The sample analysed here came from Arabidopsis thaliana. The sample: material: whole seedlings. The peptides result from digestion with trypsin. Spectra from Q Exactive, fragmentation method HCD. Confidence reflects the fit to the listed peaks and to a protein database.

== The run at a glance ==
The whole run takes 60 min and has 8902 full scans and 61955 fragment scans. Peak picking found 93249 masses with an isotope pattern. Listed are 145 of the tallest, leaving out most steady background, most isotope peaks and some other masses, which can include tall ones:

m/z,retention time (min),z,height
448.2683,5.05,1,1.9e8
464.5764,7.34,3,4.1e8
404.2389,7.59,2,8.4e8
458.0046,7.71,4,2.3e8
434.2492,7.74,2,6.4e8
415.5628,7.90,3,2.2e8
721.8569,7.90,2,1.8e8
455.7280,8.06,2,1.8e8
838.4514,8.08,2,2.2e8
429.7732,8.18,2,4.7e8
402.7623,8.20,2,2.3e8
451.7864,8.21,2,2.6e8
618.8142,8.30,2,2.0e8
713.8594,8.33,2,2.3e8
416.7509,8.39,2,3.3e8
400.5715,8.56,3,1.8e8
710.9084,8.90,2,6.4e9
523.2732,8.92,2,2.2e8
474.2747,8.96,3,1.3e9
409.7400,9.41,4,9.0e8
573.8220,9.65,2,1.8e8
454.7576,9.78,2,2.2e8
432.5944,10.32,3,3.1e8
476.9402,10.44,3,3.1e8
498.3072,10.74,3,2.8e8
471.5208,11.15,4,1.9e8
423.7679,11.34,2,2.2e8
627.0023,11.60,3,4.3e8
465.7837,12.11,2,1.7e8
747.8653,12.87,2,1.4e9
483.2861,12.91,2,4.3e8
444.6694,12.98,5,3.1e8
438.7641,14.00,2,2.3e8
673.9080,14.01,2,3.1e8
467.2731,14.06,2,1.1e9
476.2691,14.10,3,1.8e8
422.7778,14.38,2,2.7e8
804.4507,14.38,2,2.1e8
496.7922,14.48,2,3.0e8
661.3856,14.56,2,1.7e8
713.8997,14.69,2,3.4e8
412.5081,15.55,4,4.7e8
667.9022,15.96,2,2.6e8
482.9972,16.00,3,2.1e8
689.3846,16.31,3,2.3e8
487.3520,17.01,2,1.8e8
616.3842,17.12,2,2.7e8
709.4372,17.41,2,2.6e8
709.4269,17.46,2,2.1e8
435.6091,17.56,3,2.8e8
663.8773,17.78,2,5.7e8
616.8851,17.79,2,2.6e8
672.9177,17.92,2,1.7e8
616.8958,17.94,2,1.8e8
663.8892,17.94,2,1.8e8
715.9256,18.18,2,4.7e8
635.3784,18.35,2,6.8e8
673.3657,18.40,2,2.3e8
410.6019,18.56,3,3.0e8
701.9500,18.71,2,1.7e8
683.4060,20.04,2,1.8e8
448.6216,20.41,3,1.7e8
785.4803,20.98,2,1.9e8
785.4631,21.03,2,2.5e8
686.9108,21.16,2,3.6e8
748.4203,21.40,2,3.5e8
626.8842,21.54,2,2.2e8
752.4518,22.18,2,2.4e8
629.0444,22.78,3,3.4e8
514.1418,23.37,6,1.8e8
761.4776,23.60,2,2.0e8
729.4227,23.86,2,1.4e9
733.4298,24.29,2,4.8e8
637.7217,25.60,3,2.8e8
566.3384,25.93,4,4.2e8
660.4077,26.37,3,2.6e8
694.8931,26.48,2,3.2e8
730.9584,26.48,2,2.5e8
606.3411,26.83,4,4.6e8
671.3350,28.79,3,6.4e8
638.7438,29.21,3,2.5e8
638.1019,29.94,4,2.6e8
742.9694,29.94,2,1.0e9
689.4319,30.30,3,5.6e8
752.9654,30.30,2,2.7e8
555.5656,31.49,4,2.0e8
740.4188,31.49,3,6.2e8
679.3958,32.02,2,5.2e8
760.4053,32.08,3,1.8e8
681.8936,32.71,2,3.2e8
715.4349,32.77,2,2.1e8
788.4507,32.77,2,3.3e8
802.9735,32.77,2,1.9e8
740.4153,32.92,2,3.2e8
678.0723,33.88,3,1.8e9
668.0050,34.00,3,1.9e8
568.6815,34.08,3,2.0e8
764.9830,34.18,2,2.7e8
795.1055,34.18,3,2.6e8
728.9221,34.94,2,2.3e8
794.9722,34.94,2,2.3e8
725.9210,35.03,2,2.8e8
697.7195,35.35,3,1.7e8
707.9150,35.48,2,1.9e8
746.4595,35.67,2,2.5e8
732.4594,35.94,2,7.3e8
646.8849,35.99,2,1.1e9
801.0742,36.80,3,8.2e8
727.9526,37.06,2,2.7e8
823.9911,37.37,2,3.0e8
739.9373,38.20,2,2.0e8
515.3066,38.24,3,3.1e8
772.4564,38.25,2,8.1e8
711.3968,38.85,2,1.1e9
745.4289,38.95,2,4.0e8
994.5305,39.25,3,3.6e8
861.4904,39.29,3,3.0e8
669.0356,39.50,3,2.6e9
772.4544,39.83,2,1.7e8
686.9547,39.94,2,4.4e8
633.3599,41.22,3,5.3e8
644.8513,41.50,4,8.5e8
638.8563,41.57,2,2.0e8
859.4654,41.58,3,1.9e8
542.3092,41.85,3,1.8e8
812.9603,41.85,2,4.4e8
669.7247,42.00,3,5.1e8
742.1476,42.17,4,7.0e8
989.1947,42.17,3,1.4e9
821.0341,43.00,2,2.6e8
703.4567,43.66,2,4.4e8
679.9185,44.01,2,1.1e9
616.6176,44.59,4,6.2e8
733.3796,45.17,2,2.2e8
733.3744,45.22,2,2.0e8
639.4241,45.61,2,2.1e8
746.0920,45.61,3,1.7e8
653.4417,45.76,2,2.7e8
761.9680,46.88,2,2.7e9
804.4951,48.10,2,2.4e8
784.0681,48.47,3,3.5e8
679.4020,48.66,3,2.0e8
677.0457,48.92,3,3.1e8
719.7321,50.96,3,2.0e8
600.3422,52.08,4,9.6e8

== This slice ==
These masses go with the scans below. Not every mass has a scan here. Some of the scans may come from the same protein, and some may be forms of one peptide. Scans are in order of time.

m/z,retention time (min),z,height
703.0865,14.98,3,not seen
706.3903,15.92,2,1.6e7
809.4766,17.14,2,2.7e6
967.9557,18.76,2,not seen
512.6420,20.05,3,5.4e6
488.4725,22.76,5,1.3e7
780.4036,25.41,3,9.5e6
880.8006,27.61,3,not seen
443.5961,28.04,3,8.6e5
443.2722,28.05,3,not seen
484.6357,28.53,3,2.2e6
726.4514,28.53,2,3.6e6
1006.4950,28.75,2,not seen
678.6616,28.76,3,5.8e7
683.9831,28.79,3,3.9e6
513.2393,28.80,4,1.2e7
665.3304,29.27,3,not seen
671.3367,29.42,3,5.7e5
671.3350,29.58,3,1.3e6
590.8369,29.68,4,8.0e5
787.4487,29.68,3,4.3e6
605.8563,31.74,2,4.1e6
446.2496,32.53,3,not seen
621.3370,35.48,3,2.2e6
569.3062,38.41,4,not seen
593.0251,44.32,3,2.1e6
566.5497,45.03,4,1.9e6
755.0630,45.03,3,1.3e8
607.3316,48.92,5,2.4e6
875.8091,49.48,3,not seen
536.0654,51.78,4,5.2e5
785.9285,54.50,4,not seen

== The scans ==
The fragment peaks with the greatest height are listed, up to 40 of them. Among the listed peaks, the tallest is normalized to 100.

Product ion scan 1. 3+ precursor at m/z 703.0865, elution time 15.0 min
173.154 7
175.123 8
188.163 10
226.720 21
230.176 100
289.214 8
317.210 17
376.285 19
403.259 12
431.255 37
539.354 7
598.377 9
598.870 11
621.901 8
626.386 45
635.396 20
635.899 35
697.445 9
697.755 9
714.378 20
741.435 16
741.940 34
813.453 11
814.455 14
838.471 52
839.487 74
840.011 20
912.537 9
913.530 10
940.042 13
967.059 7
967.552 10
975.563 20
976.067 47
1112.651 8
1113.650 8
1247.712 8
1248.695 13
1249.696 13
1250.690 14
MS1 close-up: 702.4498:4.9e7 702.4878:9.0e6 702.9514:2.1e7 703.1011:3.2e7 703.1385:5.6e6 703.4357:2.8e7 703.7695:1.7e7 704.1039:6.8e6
Suggested sequence: [+229.1629]-SNPGEVVK[+229.1629]PDSYK[+229.1629]
Estimated probability: 0.99
Protein: Chaperone protein dnaJ 3 (ATJ3, Q94AW8)
Identified fragments: 230.176 (cleaved tag), 289.214 (a1), 317.210 (b1), 376.285 (y1), 403.259 (a2), 431.255 (b2), 539.354 (y2), 598.377 (y6^2), 598.870 (y6^2 isotope), 626.386 (y3), 635.396 (b8^2), 697.445 (y8^2), 714.378 (b5), 741.435 (b10^2), 813.453 (b6), 838.471 (y5)

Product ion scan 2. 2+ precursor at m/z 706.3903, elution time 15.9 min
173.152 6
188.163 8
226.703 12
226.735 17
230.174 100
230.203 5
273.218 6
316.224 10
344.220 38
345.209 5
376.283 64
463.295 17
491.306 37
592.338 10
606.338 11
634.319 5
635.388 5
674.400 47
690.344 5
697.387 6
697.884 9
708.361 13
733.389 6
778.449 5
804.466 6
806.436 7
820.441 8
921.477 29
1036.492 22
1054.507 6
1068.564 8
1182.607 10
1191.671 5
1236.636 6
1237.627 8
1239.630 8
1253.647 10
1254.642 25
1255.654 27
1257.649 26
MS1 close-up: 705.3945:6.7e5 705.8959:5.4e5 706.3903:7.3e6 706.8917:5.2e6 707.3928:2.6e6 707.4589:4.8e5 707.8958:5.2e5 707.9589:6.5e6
Suggested sequence: [+229.1629]-NFTDVDDK[+229.1629]
Estimated probability: 0.99
Protein: Cysteine--tRNA ligase, chloroplastic/mitochondrial (SYCO, F4IPY2) (or a close relative)
Identified fragments: 230.174 (cleaved tag), 316.224 (a1), 344.220 (b1), 376.283 (y1), 463.295 (a2), 491.306 (y2), 592.338 (b3), 606.338 (y3), 690.344 (b4-NH3), 697.387 (precursor-H2O^2), 697.884 (precursor-NH3^2), 778.449 (a5), 806.436 (b5), 820.441 (y5), 921.477 (b6), 1036.492 (b7), 1068.564 (y7)

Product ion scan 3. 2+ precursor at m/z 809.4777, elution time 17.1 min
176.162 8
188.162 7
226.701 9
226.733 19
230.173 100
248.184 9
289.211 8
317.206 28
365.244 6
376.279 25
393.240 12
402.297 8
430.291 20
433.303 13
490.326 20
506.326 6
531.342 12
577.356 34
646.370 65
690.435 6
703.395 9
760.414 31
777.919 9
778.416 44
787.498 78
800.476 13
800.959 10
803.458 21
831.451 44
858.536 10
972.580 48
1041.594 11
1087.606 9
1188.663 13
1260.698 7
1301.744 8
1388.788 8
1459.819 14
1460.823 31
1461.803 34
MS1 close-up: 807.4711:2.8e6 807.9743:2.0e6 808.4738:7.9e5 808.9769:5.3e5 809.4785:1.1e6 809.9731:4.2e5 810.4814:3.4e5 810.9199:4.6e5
Suggested sequence: [+229.1629]-SLTDGGAPISGGK[+229.1629]
Estimated probability: 0.99
Protein: Cysteine--tRNA ligase, chloroplastic/mitochondrial (SYCO, F4IPY2)
Identified fragments: 230.173 (cleaved tag), 289.211 (a1), 317.206 (b1), 376.279 (y1), 402.297 (a2), 430.291 (b2), 433.303 (y2), 490.326 (y3), 531.342 (b3), 577.356 (y4), 646.370 (b4), 690.435 (y5), 703.395 (b5), 760.414 (b6), 787.498 (y6), 800.476 (precursor-H2O^2), 800.959 (precursor-NH3^2), 803.458 (a7), 831.451 (b7), 858.536 (y7), 972.580 (y9), 1041.594 (b9), 1087.606 (y10), 1188.663 (y11), 1301.744 (y12)

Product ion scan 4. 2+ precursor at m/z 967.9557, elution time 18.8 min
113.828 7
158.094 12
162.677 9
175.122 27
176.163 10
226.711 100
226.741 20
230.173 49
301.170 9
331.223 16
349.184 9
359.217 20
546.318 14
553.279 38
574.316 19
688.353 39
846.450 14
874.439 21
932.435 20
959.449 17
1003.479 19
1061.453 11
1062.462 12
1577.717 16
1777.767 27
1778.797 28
Suggested sequence: [+229.1629]-ESGANWEYSEGFSSR
Estimated probability: 0.99
Protein: CDK5RAP1-like protein (At4g36390, Q8H0V1)
Identified fragments: 158.094 (y1-NH3), 175.122 (y1), 230.173 (cleaved tag), 331.223 (a1), 349.184 (y3), 359.217 (b1), 546.318 (a4), 553.279 (y5), 574.316 (b4), 688.353 (b5), 846.450 (a6), 874.439 (b6), 932.435 (y8), 959.449 (precursor-NH3^2), 1003.479 (b7), 1061.453 (y9), 1062.462 (y9 isotope)

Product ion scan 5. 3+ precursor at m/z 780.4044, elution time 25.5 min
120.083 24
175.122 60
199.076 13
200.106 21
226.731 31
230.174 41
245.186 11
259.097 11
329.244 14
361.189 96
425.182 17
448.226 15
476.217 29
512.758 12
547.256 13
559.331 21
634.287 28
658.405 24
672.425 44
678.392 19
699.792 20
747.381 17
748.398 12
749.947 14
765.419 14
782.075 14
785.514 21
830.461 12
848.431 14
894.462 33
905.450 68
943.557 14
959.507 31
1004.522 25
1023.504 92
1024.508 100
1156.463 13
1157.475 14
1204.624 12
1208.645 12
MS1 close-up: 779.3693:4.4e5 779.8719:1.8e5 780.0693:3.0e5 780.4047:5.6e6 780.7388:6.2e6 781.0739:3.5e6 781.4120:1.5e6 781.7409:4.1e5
Suggested sequence: [+229.1629]-EVTLLGQNVNSYNDDSADR
Estimated probability: 0.80
Runners-up: something else (confidence 0.20)
Protein: CDK5RAP1-like protein (At4g36390, Q8H0V1), if the peptide is right
Identified fragments: 175.122 (y1), 230.174 (cleaved tag), 361.189 (y3), 448.226 (y4), 559.331 (b3), 672.425 (b4), 785.514 (b5), 1156.463 (y10), 1157.475 (y10 isotope)

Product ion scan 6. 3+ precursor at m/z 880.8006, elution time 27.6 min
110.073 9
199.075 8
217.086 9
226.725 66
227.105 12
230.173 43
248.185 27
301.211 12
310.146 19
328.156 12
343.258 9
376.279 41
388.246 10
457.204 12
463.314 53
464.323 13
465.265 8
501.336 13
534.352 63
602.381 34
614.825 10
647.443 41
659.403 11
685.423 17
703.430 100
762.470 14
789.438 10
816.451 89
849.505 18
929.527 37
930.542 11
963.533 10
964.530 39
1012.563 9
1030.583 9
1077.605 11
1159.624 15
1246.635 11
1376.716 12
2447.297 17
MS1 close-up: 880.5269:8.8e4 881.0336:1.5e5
Suggested sequence: [+229.1629]-ASLTTPETESESTLDSDIASK[+229.1629]
Estimated probability: 0.99
Protein: CDK5RAP1-like protein (At4g36390, Q8H0V1)
Identified fragments: 199.075 (int ES-H2O), 217.086 (int ES), 227.105 (int PE), 230.173 (cleaved tag), 301.211 (b1), 310.146 (int TPE-H2O), 328.156 (int TPE), 376.279 (y1), 388.246 (b2), 457.204 (int PETE), 463.314 (y2), 464.323 (y2 isotope), 501.336 (b3), 534.352 (y3), 602.381 (b4), 647.443 (y4), 685.423 (b5-H2O), 703.430 (b5), 762.470 (y5), 849.505 (y6), 929.527 (b7), 930.542 (b7 isotope), 964.530 (y7), 1012.563 (b8-H2O), 1030.583 (b8), 1077.605 (y8), 1159.624 (b9), 1246.635 (b10), 1376.716 (y11-H2O)

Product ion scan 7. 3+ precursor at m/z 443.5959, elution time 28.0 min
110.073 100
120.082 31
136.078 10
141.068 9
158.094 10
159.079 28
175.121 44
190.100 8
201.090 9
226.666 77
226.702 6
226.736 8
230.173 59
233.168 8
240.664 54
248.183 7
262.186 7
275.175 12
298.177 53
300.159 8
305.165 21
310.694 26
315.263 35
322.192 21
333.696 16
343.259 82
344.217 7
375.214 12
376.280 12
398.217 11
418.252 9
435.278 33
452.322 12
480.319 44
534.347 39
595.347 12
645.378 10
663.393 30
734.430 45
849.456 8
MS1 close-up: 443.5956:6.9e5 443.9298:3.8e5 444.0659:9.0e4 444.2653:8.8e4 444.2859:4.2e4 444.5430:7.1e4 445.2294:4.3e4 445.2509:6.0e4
Suggested sequence: [+229.1629]-IHN[+0.9840]AEVLFR
Estimated probability: 0.99
Protein: Developmentally-regulated G-protein 1 (DRG1, Q9LQK0) (or a close relative)
Identified fragments: 110.073 (immonium H), 120.082 (immonium F), 158.094 (y1-NH3), 175.121 (y1), 201.090 (int AE), 230.173 (cleaved tag), 240.664 (b2^2), 298.177 (b3^2), 300.159 (int AEV), 305.165 (y2-NH3), 315.263 (a1), 322.192 (y2), 333.696 (b4^2), 343.259 (b1), 398.217 (b5^2), 418.252 (y3-NH3), 435.278 (y3), 452.322 (a2), 480.319 (b2), 534.347 (y4), 595.347 (b3), 645.378 (y5-H2O), 663.393 (y5), 734.430 (y6), 849.456 (y7)

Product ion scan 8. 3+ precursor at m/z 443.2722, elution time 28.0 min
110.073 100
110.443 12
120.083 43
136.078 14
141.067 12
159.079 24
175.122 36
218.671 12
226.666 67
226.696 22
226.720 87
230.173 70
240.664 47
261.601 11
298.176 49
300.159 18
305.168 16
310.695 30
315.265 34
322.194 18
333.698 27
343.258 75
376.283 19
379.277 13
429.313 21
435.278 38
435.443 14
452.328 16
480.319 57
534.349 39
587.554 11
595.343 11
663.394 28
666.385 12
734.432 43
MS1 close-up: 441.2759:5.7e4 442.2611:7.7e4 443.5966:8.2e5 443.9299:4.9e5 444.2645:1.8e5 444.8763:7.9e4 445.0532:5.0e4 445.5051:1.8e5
Compared with scan 7, this peptide measures about 0.97 Da lighter. Shared peaks include that scan's b2, b2^2, y1, y2, y3, y4, y5 and y6.
Suggested sequence: [+229.1629]-IHNAEVLFR
Estimated probability: 0.95
Protein: Developmentally-regulated G-protein 1 (DRG1, Q9LQK0) (or a close relative)
Identified fragments: 110.073 (immonium H), 120.083 (immonium F), 175.122 (y1), 230.173 (cleaved tag), 240.664 (b2^2), 300.159 (int AEV), 305.168 (y2-NH3), 315.265 (a1), 322.194 (y2), 343.258 (b1), 435.278 (y3), 452.328 (a2), 480.319 (b2), 534.349 (y4), 663.394 (y5), 734.432 (y6)

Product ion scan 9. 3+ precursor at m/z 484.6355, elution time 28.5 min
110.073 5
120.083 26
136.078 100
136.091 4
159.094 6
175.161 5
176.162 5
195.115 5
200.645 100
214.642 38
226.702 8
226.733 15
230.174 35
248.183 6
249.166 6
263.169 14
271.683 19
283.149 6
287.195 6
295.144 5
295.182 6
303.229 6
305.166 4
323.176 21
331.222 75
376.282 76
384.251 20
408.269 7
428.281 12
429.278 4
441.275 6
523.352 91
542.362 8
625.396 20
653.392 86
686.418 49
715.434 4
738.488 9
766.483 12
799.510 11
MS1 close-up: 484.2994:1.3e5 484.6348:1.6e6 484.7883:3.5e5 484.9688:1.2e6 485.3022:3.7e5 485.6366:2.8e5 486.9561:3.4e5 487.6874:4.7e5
Suggested sequence: [+229.1629]-TPPQIYFK[+229.1629]
Estimated probability: 0.99
Protein: Developmentally-regulated G-protein 1 (DRG1, Q9LQK0)
Identified fragments: 120.083 (immonium F), 136.078 (immonium Y), 195.115 (int PP), 230.174 (cleaved tag), 303.229 (a1), 323.176 (int PPQ), 331.222 (b1), 376.282 (y1), 428.281 (b2), 429.278 (b2 isotope), 523.352 (y2), 625.396 (a4), 653.392 (b4), 686.418 (y3), 738.488 (a5), 766.483 (b5), 799.510 (y4)

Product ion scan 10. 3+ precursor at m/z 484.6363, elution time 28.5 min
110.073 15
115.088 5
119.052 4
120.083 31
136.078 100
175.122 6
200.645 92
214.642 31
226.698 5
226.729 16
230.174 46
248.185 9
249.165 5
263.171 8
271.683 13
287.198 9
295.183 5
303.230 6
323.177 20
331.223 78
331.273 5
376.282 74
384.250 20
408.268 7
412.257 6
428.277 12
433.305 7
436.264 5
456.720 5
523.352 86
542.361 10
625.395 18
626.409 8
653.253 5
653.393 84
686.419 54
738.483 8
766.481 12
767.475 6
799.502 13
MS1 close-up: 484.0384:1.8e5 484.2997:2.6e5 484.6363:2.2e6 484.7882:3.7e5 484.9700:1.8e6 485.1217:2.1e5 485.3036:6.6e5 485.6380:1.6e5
The same precursor as scan 9 and at about the same time. Shared peaks include that scan's b1, b2, b4, b5, y1, y2, y3 and y4.
Suggested sequence: [+229.1629]-TPPQIYFK[+229.1629]
Estimated probability: 0.99
Protein: Developmentally-regulated G-protein 1 (DRG1, Q9LQK0)
Identified fragments: 120.083 (immonium F), 136.078 (immonium Y), 230.174 (cleaved tag), 303.230 (a1), 323.177 (int PPQ), 331.223 (b1), 376.282 (y1), 428.277 (b2), 436.264 (int PPQI), 523.352 (y2), 625.395 (a4), 626.409 (a4 isotope), 653.393 (b4), 686.419 (y3), 738.483 (a5), 766.481 (b5), 767.475 (b5 isotope), 799.502 (y4)

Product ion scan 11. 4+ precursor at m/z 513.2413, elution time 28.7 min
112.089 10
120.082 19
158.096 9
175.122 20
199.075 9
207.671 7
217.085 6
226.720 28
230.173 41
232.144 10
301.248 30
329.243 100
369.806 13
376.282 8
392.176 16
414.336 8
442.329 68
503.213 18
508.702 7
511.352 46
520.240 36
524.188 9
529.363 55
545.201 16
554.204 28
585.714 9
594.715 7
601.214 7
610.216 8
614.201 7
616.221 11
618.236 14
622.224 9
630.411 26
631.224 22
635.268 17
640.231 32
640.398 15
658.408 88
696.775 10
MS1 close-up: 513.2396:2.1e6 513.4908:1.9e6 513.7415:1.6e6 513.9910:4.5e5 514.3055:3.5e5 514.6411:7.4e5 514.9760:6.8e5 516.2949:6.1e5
Suggested sequence: [+229.1629]-VISELGDSAFEDQC[+57.0215]GR with a calcium ion in place of two protons (+37.947 Da); the site is not settled
Estimated probability: 0.90
Protein: Beta carbonic anhydrase 1, chloroplastic (BCA1, P27140)
Identified fragments: 112.089 (immonium R-NH3), 120.082 (immonium F), 158.096 (y1-NH3), 175.122 (y1), 199.075 (int SE-H2O), 217.085 (int SE), 230.173 (cleaved tag), 232.144 (y2), 301.248 (a1), 329.243 (b1), 392.176 (y3), 414.336 (a2), 442.329 (b2), 503.213 (y4-NH3), 511.352 (b3-H2O), 520.240 (y4), 529.363 (b3), 545.201 (y9-H2O^2), 554.204 (y9^2), 618.236 (y5-NH3), 630.411 (a4), 631.224 (y11-H2O^2), 635.268 (y5), 640.231 (y11^2), 640.398 (b4-H2O), 658.408 (b4), 696.775 (y12^2)

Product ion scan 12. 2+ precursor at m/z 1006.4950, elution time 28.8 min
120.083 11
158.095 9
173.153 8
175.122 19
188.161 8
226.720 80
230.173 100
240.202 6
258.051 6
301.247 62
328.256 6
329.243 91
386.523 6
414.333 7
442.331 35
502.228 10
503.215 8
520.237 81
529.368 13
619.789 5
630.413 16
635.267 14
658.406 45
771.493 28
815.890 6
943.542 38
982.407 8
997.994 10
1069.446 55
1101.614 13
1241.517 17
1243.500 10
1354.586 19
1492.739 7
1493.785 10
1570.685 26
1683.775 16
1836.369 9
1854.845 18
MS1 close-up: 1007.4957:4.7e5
Relative to scan 11, this peptide measures about 37.96 Da lighter. The peaks in common include that scan's b1, b2, b3, b4, y1, y4 and y5.
Suggested sequence: [+229.1629]-VISELGDSAFEDQC[+57.0215]GR
Estimated probability: 0.99
Protein: Beta carbonic anhydrase 1, chloroplastic (BCA1, P27140)
Identified fragments: 120.083 (immonium F), 158.095 (y1-NH3), 175.122 (y1), 230.173 (cleaved tag), 301.247 (a1), 329.243 (b1), 414.333 (a2), 442.331 (b2), 502.228 (y4-H2O), 503.215 (y4-NH3), 520.237 (y4), 529.368 (b3), 630.413 (a4), 635.267 (y5), 658.406 (b4), 771.493 (b5), 943.542 (b7), 982.407 (y8), 997.994 (precursor-NH3^2), 1069.446 (y9), 1101.614 (b9), 1241.517 (y11), 1354.586 (y12), 1492.739 (b12), 1570.685 (y14), 1683.775 (y15)

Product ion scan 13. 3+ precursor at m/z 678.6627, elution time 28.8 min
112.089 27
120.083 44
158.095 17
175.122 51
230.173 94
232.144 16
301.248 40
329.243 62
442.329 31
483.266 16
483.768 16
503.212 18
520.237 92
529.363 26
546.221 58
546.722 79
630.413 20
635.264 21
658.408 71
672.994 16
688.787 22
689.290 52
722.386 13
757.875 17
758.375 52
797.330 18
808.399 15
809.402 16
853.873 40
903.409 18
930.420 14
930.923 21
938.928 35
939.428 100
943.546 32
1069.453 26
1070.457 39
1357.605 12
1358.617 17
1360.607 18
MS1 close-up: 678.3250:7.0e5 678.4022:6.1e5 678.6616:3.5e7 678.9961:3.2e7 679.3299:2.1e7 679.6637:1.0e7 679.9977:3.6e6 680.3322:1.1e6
Compared with scan 12, the neutral mass is about 21.99 Da heavier. The peaks in common include scan 12's b1, b2, b3, b4, y1, y4, y5 and y9.
Suggested sequence: [+229.1629]-VISELGDSAFEDQC[+57.0215]GR, carrying a sodium ion in place of a proton (+21.982 Da) at an undetermined site
Estimated probability: 0.90
Protein: Beta carbonic anhydrase 1, chloroplastic (BCA1, P27140)
Identified fragments: 112.089 (immonium R-NH3), 120.083 (immonium F), 158.095 (y1-NH3), 175.122 (y1), 230.173 (cleaved tag), 232.144 (y2), 301.248 (a1), 329.243 (b1), 442.329 (b2), 503.212 (y4-NH3), 520.237 (y4), 529.363 (b3), 630.413 (a4), 635.264 (y5), 658.408 (b4), 688.787 (y12^2), 1069.453 (y9)

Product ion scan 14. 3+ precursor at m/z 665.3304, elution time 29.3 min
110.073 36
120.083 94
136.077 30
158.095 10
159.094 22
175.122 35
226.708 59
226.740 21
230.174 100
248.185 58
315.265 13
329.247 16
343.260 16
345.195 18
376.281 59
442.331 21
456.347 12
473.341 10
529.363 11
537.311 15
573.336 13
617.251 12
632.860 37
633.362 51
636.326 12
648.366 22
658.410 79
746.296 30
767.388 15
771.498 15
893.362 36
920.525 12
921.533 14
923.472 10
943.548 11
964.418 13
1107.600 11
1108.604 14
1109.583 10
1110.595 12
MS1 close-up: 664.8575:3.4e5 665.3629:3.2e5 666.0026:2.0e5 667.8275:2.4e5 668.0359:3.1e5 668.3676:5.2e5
Compared with scan 12, this peptide measures about 18.01 Da lighter. Recurring here: that scan's b1, b2, b3, b4, b5, b7 and y1. Moved by the same mass: that scan's y5 to 617.251, y8 to 964.418.
Suggested sequence: [+229.1629]-VISELGDSAFED[-18.0106]QC[+57.0215]GR
Estimated probability: 0.80
Runners-up: [+229.1629]-VISELGDSAFE[-18.0106]DQC[+57.0215]GR (confidence 0.05); something else (confidence 0.15)
Protein: Beta carbonic anhydrase 1, chloroplastic (BCA1, P27140)
Identified fragments (top candidate): 120.083 (immonium F), 158.095 (y1-NH3), 175.122 (y1), 230.174 (cleaved tag), 329.247 (b1), 442.331 (b2), 529.363 (b3), 617.251 (y5), 658.410 (b4), 746.296 (y6), 771.498 (b5), 893.362 (y7), 943.548 (b7), 964.418 (y8)

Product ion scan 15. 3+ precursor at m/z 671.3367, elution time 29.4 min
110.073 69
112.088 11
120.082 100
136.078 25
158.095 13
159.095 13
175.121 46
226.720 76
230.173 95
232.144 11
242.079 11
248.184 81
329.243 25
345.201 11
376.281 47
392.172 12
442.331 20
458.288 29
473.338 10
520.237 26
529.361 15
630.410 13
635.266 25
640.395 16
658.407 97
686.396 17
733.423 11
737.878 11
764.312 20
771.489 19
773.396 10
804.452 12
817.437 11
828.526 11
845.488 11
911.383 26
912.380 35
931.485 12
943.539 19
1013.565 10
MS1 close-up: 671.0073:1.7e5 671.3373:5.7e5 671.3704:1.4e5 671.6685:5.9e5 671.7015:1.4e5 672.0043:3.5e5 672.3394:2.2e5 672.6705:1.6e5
The same neutral mass as scan 12, at another charge. Shared peaks include that scan's b2, b3, b4, b5, b7, y1, y4 and y5.
Suggested sequence: [+229.1629]-VISELGDSAFEDQC[+57.0215]GR
Estimated probability: 0.99
Protein: Beta carbonic anhydrase 1, chloroplastic (BCA1, P27140)
Identified fragments: 112.088 (immonium R-NH3), 120.082 (immonium F), 158.095 (y1-NH3), 175.121 (y1), 230.173 (cleaved tag), 232.144 (y2), 329.243 (b1), 392.172 (y3), 442.331 (b2), 520.237 (y4), 529.361 (b3), 630.410 (a4), 635.266 (y5), 640.395 (b4-H2O), 658.407 (b4), 764.312 (y6), 771.489 (b5), 828.526 (b6), 911.383 (y7), 943.539 (b7)

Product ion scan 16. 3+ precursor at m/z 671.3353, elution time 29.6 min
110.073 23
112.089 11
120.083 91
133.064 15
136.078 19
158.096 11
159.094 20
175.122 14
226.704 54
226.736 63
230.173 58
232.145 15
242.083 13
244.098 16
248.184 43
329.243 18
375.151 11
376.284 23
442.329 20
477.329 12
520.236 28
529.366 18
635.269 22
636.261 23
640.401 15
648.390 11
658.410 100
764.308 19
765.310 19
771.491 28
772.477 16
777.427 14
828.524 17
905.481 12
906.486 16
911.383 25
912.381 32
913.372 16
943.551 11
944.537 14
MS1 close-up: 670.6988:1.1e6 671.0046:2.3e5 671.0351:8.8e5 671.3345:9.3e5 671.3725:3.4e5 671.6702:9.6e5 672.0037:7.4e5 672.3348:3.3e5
Same precursor as scan 15 and at about the same time. Recurring here: that scan's b6, b7, y1, y2, y4, y5, y6 and y7.
Suggested sequence: [+229.1629]-VISELGDSAFEDQC[+57.0215]GR
Estimated probability: 0.99
Protein: Beta carbonic anhydrase 1, chloroplastic (BCA1, P27140)
Identified fragments: 112.089 (immonium R-NH3), 120.083 (immonium F), 158.096 (y1-NH3), 175.122 (y1), 230.173 (cleaved tag), 232.145 (y2), 244.098 (int DQ), 329.243 (b1), 375.151 (y3-NH3), 442.329 (b2), 520.236 (y4), 529.366 (b3), 635.269 (y5), 640.401 (b4-H2O), 658.410 (b4), 764.308 (y6), 771.491 (b5), 828.524 (b6), 911.383 (y7), 943.551 (b7)

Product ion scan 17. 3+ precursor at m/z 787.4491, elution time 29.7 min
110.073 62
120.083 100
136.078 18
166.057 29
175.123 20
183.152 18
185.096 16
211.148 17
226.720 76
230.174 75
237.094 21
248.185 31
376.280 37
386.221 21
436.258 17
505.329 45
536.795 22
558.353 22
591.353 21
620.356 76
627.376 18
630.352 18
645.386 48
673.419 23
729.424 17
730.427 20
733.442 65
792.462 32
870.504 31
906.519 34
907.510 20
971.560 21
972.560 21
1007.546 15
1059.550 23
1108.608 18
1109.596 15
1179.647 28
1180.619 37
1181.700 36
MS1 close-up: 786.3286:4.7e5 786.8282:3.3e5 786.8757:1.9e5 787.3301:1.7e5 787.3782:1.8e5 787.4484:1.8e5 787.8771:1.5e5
Suggested sequence: [+229.1629]-TGGISFNTTAPLTHIDEK[+229.1629]
Estimated probability: 0.99
Protein: Developmentally-regulated G-protein 1 (DRG1, Q9LQK0)
Identified fragments: 110.073 (immonium H), 120.083 (immonium F), 183.152 (int PL-CO), 211.148 (int PL), 230.174 (cleaved tag), 376.280 (y1), 505.329 (y2), 558.353 (b4), 591.353 (y8^2), 620.356 (y3), 627.376 (b5-H2O), 645.386 (b5), 733.442 (y4), 792.462 (b6), 870.504 (y5), 906.519 (b7), 907.510 (b7 isotope), 971.560 (y6), 972.560 (y6 isotope), 1007.546 (b8), 1108.608 (b9), 1109.596 (b9 isotope), 1179.647 (b10), 1181.700 (y8)

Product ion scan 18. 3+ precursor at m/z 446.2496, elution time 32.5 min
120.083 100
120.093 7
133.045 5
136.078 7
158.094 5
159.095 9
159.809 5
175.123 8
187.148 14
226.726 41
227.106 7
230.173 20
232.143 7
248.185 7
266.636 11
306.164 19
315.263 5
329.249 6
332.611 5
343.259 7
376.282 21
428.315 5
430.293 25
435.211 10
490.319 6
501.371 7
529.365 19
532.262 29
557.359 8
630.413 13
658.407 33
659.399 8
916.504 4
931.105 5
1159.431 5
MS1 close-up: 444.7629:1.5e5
Suggested sequence: [+229.1629]-LSVEFPEMR
Estimated probability: 0.99
Protein: CDK5RAP1-like protein (At4g36390, Q8H0V1)
Identified fragments: 120.083 (immonium F), 158.094 (y1-NH3), 175.123 (y1), 227.106 (int PE), 230.173 (cleaved tag), 266.636 (y4^2), 306.164 (y2), 315.263 (a1), 343.259 (b1), 430.293 (b2), 435.211 (y3), 501.371 (a3), 529.365 (b3), 532.262 (y4), 630.413 (a4), 658.407 (b4), 659.399 (b4 isotope)

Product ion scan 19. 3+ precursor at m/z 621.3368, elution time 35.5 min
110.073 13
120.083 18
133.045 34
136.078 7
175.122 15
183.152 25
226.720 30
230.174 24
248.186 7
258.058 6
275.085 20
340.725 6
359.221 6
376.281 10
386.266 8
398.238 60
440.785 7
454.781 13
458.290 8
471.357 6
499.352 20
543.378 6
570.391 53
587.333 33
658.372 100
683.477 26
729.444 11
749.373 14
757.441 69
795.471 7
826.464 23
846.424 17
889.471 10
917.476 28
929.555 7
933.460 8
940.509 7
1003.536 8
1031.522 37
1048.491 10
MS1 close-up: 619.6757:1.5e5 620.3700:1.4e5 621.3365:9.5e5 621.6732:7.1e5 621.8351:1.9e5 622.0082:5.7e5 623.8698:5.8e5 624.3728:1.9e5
Suggested sequence: [+229.1629]-VGIALMDSPEGTTWR
Estimated probability: 0.99
Protein: Cysteine--tRNA ligase, chloroplastic/mitochondrial (SYCO, F4IPY2)
Identified fragments: 175.122 (y1), 230.174 (cleaved tag), 386.266 (b2), 471.357 (a3), 499.352 (b3), 570.391 (b4), 683.477 (b5), 749.373 (y6), 846.424 (y7), 929.555 (b7), 933.460 (y8), 1048.491 (y9)

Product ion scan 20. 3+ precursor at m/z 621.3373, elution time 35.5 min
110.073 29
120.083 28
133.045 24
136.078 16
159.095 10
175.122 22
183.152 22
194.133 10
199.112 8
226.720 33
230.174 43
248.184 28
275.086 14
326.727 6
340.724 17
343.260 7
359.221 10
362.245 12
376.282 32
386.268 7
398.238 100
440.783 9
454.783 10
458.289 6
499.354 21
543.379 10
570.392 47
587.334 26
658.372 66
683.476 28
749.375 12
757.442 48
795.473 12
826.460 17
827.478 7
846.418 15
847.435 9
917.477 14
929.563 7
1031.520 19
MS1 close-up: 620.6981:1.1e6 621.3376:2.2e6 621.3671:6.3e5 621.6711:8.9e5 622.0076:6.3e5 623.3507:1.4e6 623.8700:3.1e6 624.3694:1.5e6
The same precursor as scan 19 and at about the same time. Recurring here: that scan's b2, b3, b4, b5, b7, y1, y6 and y7.
Suggested sequence: [+229.1629]-VGIALMDSPEGTTWR
Estimated probability: 0.99
Protein: Cysteine--tRNA ligase, chloroplastic/mitochondrial (SYCO, F4IPY2)
Identified fragments: 159.095 (immonium W), 175.122 (y1), 230.174 (cleaved tag), 386.268 (b2), 499.354 (b3), 570.392 (b4), 683.476 (b5), 749.375 (y6), 846.418 (y7), 847.435 (y7 isotope), 929.563 (b7)

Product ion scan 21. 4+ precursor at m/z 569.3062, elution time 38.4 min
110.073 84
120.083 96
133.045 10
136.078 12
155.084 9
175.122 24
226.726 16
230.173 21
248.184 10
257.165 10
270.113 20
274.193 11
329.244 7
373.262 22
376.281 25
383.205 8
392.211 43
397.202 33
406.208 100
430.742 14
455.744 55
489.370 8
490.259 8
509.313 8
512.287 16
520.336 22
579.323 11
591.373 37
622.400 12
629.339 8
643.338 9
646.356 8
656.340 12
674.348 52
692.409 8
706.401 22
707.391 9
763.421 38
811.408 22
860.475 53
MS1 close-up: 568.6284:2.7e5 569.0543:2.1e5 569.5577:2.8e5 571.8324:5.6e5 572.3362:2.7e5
Suggested sequence: [+229.1629]-VC[+57.0215]PSHVLDFQPGDAFVVR with an M+2 precursor
Estimated probability: 0.70
Runners-up: [+229.1629]-VC[+57.0215]PSHVLDFQ[+0.9840]PGDAFVVR with an M+1 precursor (confidence 0.25)
Protein: Beta carbonic anhydrase 1, chloroplastic (BCA1, P27140)
Identified fragments (top candidate): 110.073 (immonium H), 120.083 (immonium F), 133.045 (immonium C(cam)), 155.084 (int PG), 175.122 (y1), 230.173 (cleaved tag), 257.165 (y2-NH3), 270.113 (int PGD), 274.193 (y2), 329.244 (b1), 373.262 (y3), 430.742 (y8^2), 520.336 (y4), 591.373 (y5), 706.401 (y6), 763.421 (y7), 860.475 (y8)

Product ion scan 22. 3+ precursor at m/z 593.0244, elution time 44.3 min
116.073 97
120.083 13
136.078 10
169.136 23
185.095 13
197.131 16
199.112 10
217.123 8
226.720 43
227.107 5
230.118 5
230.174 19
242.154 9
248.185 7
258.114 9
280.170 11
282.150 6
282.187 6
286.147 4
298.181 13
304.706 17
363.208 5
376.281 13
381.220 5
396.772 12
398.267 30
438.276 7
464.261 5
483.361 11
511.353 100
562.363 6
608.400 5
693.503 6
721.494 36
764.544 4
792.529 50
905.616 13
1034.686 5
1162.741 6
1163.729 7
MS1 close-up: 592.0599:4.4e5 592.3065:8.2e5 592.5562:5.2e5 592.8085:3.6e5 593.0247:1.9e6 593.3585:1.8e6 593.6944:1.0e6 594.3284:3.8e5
Suggested sequence: [+229.1629]-PAIPLALQEPVTTTP
Estimated probability: 0.99
Protein: Cysteine--tRNA ligase, chloroplastic/mitochondrial (SYCO, F4IPY2)
Identified fragments: 116.073 (y1), 169.136 (int PV-CO), 197.131 (int PV), 199.112 (y2-H2O), 217.123 (y2), 227.107 (int EP), 230.118 (int QE-CO), 230.174 (cleaved tag), 242.154 (int LQ), 258.114 (int QE), 280.170 (int PVT-H2O), 282.187 (int AIP), 298.181 (int PVT), 398.267 (b2), 483.361 (a3), 511.353 (b3), 608.400 (b4), 693.503 (a5), 721.494 (b5), 764.544 (a6), 792.529 (b6), 905.616 (b7)

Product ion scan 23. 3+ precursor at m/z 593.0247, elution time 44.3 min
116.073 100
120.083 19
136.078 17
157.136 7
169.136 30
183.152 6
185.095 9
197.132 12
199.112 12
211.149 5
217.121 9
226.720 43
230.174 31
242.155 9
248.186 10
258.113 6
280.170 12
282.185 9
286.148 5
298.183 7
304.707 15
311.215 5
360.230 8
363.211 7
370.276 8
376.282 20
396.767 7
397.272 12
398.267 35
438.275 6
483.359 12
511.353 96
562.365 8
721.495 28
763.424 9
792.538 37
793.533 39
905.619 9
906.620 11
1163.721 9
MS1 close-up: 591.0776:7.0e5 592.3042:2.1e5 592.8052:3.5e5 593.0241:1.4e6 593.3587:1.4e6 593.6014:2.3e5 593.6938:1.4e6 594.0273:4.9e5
The same precursor as scan 22 and at about the same time. The peaks in common include scan 22's b2, b3, b5, b6, b7, y1 and y2.
Suggested sequence: [+229.1629]-PAIPLALQEPVTTTP
Estimated probability: 0.99
Protein: Cysteine--tRNA ligase, chloroplastic/mitochondrial (SYCO, F4IPY2)
Identified fragments: 116.073 (y1), 169.136 (int PV-CO), 183.152 (int IP-CO), 197.132 (int PV), 199.112 (y2-H2O), 211.149 (int IP), 217.121 (y2), 230.174 (cleaved tag), 242.155 (int LQ), 258.113 (int QE), 280.170 (int PVT-H2O), 282.185 (int AIP), 298.183 (int PVT), 370.276 (a2), 398.267 (b2), 483.359 (a3), 511.353 (b3), 721.495 (b5), 792.538 (b6), 905.619 (b7)

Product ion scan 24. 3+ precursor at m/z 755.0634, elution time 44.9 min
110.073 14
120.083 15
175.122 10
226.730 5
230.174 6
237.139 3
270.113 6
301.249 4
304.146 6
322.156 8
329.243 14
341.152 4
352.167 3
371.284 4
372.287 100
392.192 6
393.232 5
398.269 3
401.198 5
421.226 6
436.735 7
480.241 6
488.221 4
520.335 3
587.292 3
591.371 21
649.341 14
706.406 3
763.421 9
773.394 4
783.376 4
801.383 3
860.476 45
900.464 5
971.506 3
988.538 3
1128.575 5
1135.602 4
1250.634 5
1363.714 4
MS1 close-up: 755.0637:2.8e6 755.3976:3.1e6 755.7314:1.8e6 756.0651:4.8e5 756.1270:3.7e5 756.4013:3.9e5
Suggested sequence: [+229.1629]-VC[+47.9847]PSHVLDFQPGDAFVVR
Estimated probability: 0.90
Protein: Beta carbonic anhydrase 1, chloroplastic (BCA1, P27140)
Identified fragments: 110.073 (immonium H), 120.083 (immonium F), 175.122 (y1), 230.174 (cleaved tag), 237.139 (int HV), 270.113 (int PGD), 301.249 (a1), 304.146 (int PSH-H2O), 322.156 (int PSH), 329.243 (b1), 341.152 (int PGDA), 392.192 (b5-H2O^2), 401.198 (b5^2), 421.226 (int PSHV), 480.241 (b2), 488.221 (int DFQP), 520.335 (y4), 587.292 (int PGDAFV), 591.371 (y5), 649.341 (int PSHVLD), 706.406 (y6), 763.421 (y7), 773.394 (a5), 783.376 (b5-H2O), 801.383 (b5), 860.476 (y8), 900.464 (b6), 971.506 (y9-NH3), 988.538 (y9), 1128.575 (b8), 1135.602 (y10), 1250.634 (y11), 1363.714 (y12)

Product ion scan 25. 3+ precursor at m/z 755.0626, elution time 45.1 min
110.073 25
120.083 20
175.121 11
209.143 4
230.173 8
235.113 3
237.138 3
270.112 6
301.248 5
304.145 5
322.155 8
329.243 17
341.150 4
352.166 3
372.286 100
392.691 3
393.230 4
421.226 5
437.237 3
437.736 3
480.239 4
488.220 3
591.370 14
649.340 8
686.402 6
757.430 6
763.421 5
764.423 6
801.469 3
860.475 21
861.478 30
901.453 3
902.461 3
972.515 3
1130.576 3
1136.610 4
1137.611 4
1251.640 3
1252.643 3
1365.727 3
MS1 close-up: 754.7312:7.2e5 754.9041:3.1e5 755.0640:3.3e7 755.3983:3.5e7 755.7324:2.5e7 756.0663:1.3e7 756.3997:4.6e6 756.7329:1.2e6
Suggested sequence: [+229.1629]-VC[+47.9847]PSHVLDFQPGDAFVVR
Estimated probability: 0.40
Runners-up: something else (confidence 0.60)
Protein: Beta carbonic anhydrase 1, chloroplastic (BCA1, P27140), if the peptide is right
Identified fragments: 110.073 (immonium H), 120.083 (immonium F), 175.121 (y1), 230.173 (cleaved tag), 270.112 (int PGD), 301.248 (a1), 304.145 (int PSH-H2O), 322.155 (int PSH), 329.243 (b1), 341.150 (int PGDA), 421.226 (int PSHV), 480.239 (b2), 488.220 (int DFQP), 591.370 (y5), 649.340 (int PSHVLD), 763.421 (y7), 860.475 (y8)

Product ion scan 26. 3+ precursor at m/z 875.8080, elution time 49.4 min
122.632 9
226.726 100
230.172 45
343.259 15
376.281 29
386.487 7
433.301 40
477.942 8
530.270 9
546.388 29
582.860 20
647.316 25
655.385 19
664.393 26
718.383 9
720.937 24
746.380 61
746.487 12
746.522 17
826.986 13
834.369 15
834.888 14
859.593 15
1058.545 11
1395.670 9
Suggested sequence: [+229.1629]-EAGC[+57.0215]VPNTC[+57.0215]TYNAVLSLLGK[+229.1629]
Estimated probability: 0.90
Protein: Pentatricopeptide repeat-containing protein At2g18940, chloroplastic (At2g18940, O64624)
Identified fragments: 230.172 (cleaved tag), 376.281 (y1), 433.301 (y2), 546.388 (y3), 647.316 (b4), 718.383 (a5), 746.380 (b5), 859.593 (y6)

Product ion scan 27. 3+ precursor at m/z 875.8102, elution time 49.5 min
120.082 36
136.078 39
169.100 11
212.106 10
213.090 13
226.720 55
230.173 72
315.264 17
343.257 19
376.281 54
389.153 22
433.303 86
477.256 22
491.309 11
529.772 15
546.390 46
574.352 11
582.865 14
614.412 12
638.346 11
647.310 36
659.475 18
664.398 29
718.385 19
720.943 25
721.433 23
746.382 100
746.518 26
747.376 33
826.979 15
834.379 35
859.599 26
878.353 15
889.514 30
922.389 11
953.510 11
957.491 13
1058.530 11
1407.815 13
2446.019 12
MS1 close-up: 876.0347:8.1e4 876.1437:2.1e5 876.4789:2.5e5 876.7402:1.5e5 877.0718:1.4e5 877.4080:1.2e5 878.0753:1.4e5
Same precursor as scan 26 and at about the same time. The peaks in common include that scan's b4, b5, y1, y2, y3 and y6.
Suggested sequence: [+229.1629]-EAGC[+57.0215]VPNTC[+57.0215]TYNAVLSLLGK[+229.1629]
Estimated probability: 0.99
Protein: Pentatricopeptide repeat-containing protein At2g18940, chloroplastic (At2g18940, O64624)
Identified fragments: 136.078 (immonium Y), 212.106 (int PN), 230.173 (cleaved tag), 376.281 (y1), 433.303 (y2), 546.390 (y3), 647.310 (b4), 659.475 (y4), 718.385 (a5), 746.382 (b5), 746.518 (y5), 747.376 (b5 isotope), 859.599 (y6), 957.491 (b7), 1058.530 (b8)

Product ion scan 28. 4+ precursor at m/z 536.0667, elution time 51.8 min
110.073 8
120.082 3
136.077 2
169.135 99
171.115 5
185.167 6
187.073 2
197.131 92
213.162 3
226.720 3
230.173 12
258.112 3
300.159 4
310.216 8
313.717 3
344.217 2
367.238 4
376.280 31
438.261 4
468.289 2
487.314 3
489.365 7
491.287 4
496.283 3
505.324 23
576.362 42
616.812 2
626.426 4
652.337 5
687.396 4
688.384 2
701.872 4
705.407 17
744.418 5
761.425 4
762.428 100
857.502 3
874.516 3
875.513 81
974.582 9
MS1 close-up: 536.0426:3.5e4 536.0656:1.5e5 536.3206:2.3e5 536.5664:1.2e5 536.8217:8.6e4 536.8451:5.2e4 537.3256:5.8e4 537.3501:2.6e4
Suggested sequence: [+229.1629]-YGGVGAAIEYAVLHLK[+229.1629] and a sodium ion in place of a proton (+21.982 Da), position not fixed by the fragments
Estimated probability: 0.40
Runners-up: [+229.1629]-SYK[+229.1629]GAVDELGSAEK[+229.1629] (confidence 0.10); something else (confidence 0.50)
Protein: Beta carbonic anhydrase 1, chloroplastic (BCA1, P27140), if the peptide is right
Identified fragments (top candidate): 110.073 (immonium H), 136.077 (immonium Y), 230.173 (cleaved tag), 313.717 (y3^2), 376.280 (y1), 489.365 (y2), 626.426 (y3)

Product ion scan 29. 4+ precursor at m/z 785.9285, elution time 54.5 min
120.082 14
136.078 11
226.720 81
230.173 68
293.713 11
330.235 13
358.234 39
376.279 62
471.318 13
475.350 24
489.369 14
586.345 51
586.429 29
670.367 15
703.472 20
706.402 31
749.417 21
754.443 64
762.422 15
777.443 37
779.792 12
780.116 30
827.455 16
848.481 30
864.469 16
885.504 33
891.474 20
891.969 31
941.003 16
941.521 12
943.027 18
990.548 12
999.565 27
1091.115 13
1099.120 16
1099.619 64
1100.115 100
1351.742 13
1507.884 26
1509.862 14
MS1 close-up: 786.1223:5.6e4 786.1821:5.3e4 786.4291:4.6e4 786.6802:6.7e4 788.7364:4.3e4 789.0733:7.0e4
Suggested sequence: [+229.1629]-TEFVASMSDDLLTPVTLAAM[+15.9949]SEPLK[+229.1629]
Estimated probability: 0.60
Runners-up: [+229.1629]-TEFVASM[+15.9949]SDDLLTPVTLAAMSEPLK[+229.1629] (confidence 0.30)
Protein: Cysteine--tRNA ligase, chloroplastic/mitochondrial (SYCO, F4IPY2)
Identified fragments (top candidate): 120.082 (immonium F), 230.173 (cleaved tag), 293.713 (y3^2), 358.234 (y4^2), 376.279 (y1), 489.369 (y2), 586.429 (y3), 706.402 (b4), 777.443 (b5), 864.469 (b6)

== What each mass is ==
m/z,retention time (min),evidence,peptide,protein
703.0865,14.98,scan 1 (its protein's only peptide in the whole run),[+229.1629]-SNPGEVVK[+229.1629]PDSYK[+229.1629],ATJ3 (rests on one peptide)
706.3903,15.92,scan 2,[+229.1629]-NFTDVDDK[+229.1629],SYCO (or a close relative)
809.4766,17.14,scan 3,[+229.1629]-SLTDGGAPISGGK[+229.1629],SYCO
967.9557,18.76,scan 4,[+229.1629]-ESGANWEYSEGFSSR,At4g36390
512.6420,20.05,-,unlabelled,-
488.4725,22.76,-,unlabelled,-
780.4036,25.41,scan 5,[+229.1629]-EVTLLGQNVNSYNDDSADR (uncertain),"At4g36390, if the peptide is right"
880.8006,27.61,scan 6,[+229.1629]-ASLTTPETESESTLDSDIASK[+229.1629],At4g36390
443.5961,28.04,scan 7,[+229.1629]-IHN[+0.9840]AEVLFR,DRG1 (or a close relative)
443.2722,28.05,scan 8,[+229.1629]-IHNAEVLFR,DRG1 (or a close relative)
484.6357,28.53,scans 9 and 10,[+229.1629]-TPPQIYFK[+229.1629],DRG1
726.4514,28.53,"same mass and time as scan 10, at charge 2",[+229.1629]-TPPQIYFK[+229.1629],DRG1
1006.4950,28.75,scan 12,[+229.1629]-VISELGDSAFEDQC[+57.0215]GR,BCA1
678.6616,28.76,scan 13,[+229.1629]-VISELGDSAFEDQC[+57.0215]GR with a sodium ion in place of a proton (+21.982 Da); the site is not settled,BCA1
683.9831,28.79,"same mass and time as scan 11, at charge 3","[+229.1629]-VISELGDSAFEDQC[+57.0215]GR plus a calcium ion in place of two protons (+37.947 Da), site not determined",BCA1
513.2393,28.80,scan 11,[+229.1629]-VISELGDSAFEDQC[+57.0215]GR with a calcium ion in place of two protons (+37.947 Da) (unlocalised),BCA1
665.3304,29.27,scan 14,[+229.1629]-VISELGDSAFED[-18.0106]QC[+57.0215]GR (site uncertain),BCA1
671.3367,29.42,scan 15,[+229.1629]-VISELGDSAFEDQC[+57.0215]GR,BCA1
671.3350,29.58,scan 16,[+229.1629]-VISELGDSAFEDQC[+57.0215]GR,BCA1
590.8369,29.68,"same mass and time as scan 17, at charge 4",[+229.1629]-TGGISFNTTAPLTHIDEK[+229.1629],DRG1
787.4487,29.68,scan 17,[+229.1629]-TGGISFNTTAPLTHIDEK[+229.1629],DRG1
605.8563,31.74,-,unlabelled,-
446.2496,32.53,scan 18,[+229.1629]-LSVEFPEMR,At4g36390
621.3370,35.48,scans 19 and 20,[+229.1629]-VGIALMDSPEGTTWR,SYCO
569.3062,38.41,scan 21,[+229.1629]-VC[+57.0215]PSHVLDFQPGDAFVVR with an M+2 precursor (uncertain),BCA1
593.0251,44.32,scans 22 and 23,[+229.1629]-PAIPLALQEPVTTTP,SYCO
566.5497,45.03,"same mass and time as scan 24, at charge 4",[+229.1629]-VC[+47.9847]PSHVLDFQPGDAFVVR,BCA1
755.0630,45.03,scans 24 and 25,[+229.1629]-VC[+47.9847]PSHVLDFQPGDAFVVR,BCA1
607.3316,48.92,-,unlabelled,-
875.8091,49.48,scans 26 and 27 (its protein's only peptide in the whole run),[+229.1629]-EAGC[+57.0215]VPNTC[+57.0215]TYNAVLSLLGK[+229.1629],At2g18940 (rests on one peptide)
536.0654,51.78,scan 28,[+229.1629]-YGGVGAAIEYAVLHLK[+229.1629] + a sodium ion in place of a proton (+21.982 Da) (site open) (only a guess),"BCA1, if the peptide is right"
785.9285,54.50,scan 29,[+229.1629]-TEFVASMSDDLLTPVTLAAM[+15.9949]SEPLK[+229.1629] (site uncertain),SYCO

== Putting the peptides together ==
- Scans 2, 3, 19, 20, 22, 23 and 29: 5 peptides of Cysteine--tRNA ligase, chloroplastic/mitochondrial (SYCO, F4IPY2). These scans cover residues 51-63, 129-136, 417-441 and 534-563 of its 563 residues. 1 of the peptides could also come from a close relative.
- Scans 4, 6 and 18: 3 peptides of CDK5RAP1-like protein (At4g36390, Q8H0V1). These scans cover residues 108-128, 353-367 and 384-392 of its 640 residues. Scan 5 may belong here too.
- Scans 7, 8, 9, 10 and 17: 3 peptides of Developmentally-regulated G-protein 1 (DRG1, Q9LQK0). These scans cover residues 173-180, 184-201 and 212-220 of its 399 residues. 1 of the peptides could also come from a close relative.
- Scans 11, 12, 13, 14, 15, 16, 21 and 24: 2 peptides of Beta carbonic anhydrase 1, chloroplastic (BCA1, P27140). These scans cover residues 172-189 and 264-279 of its 347 residues. Scans 25 and 28 may belong here too.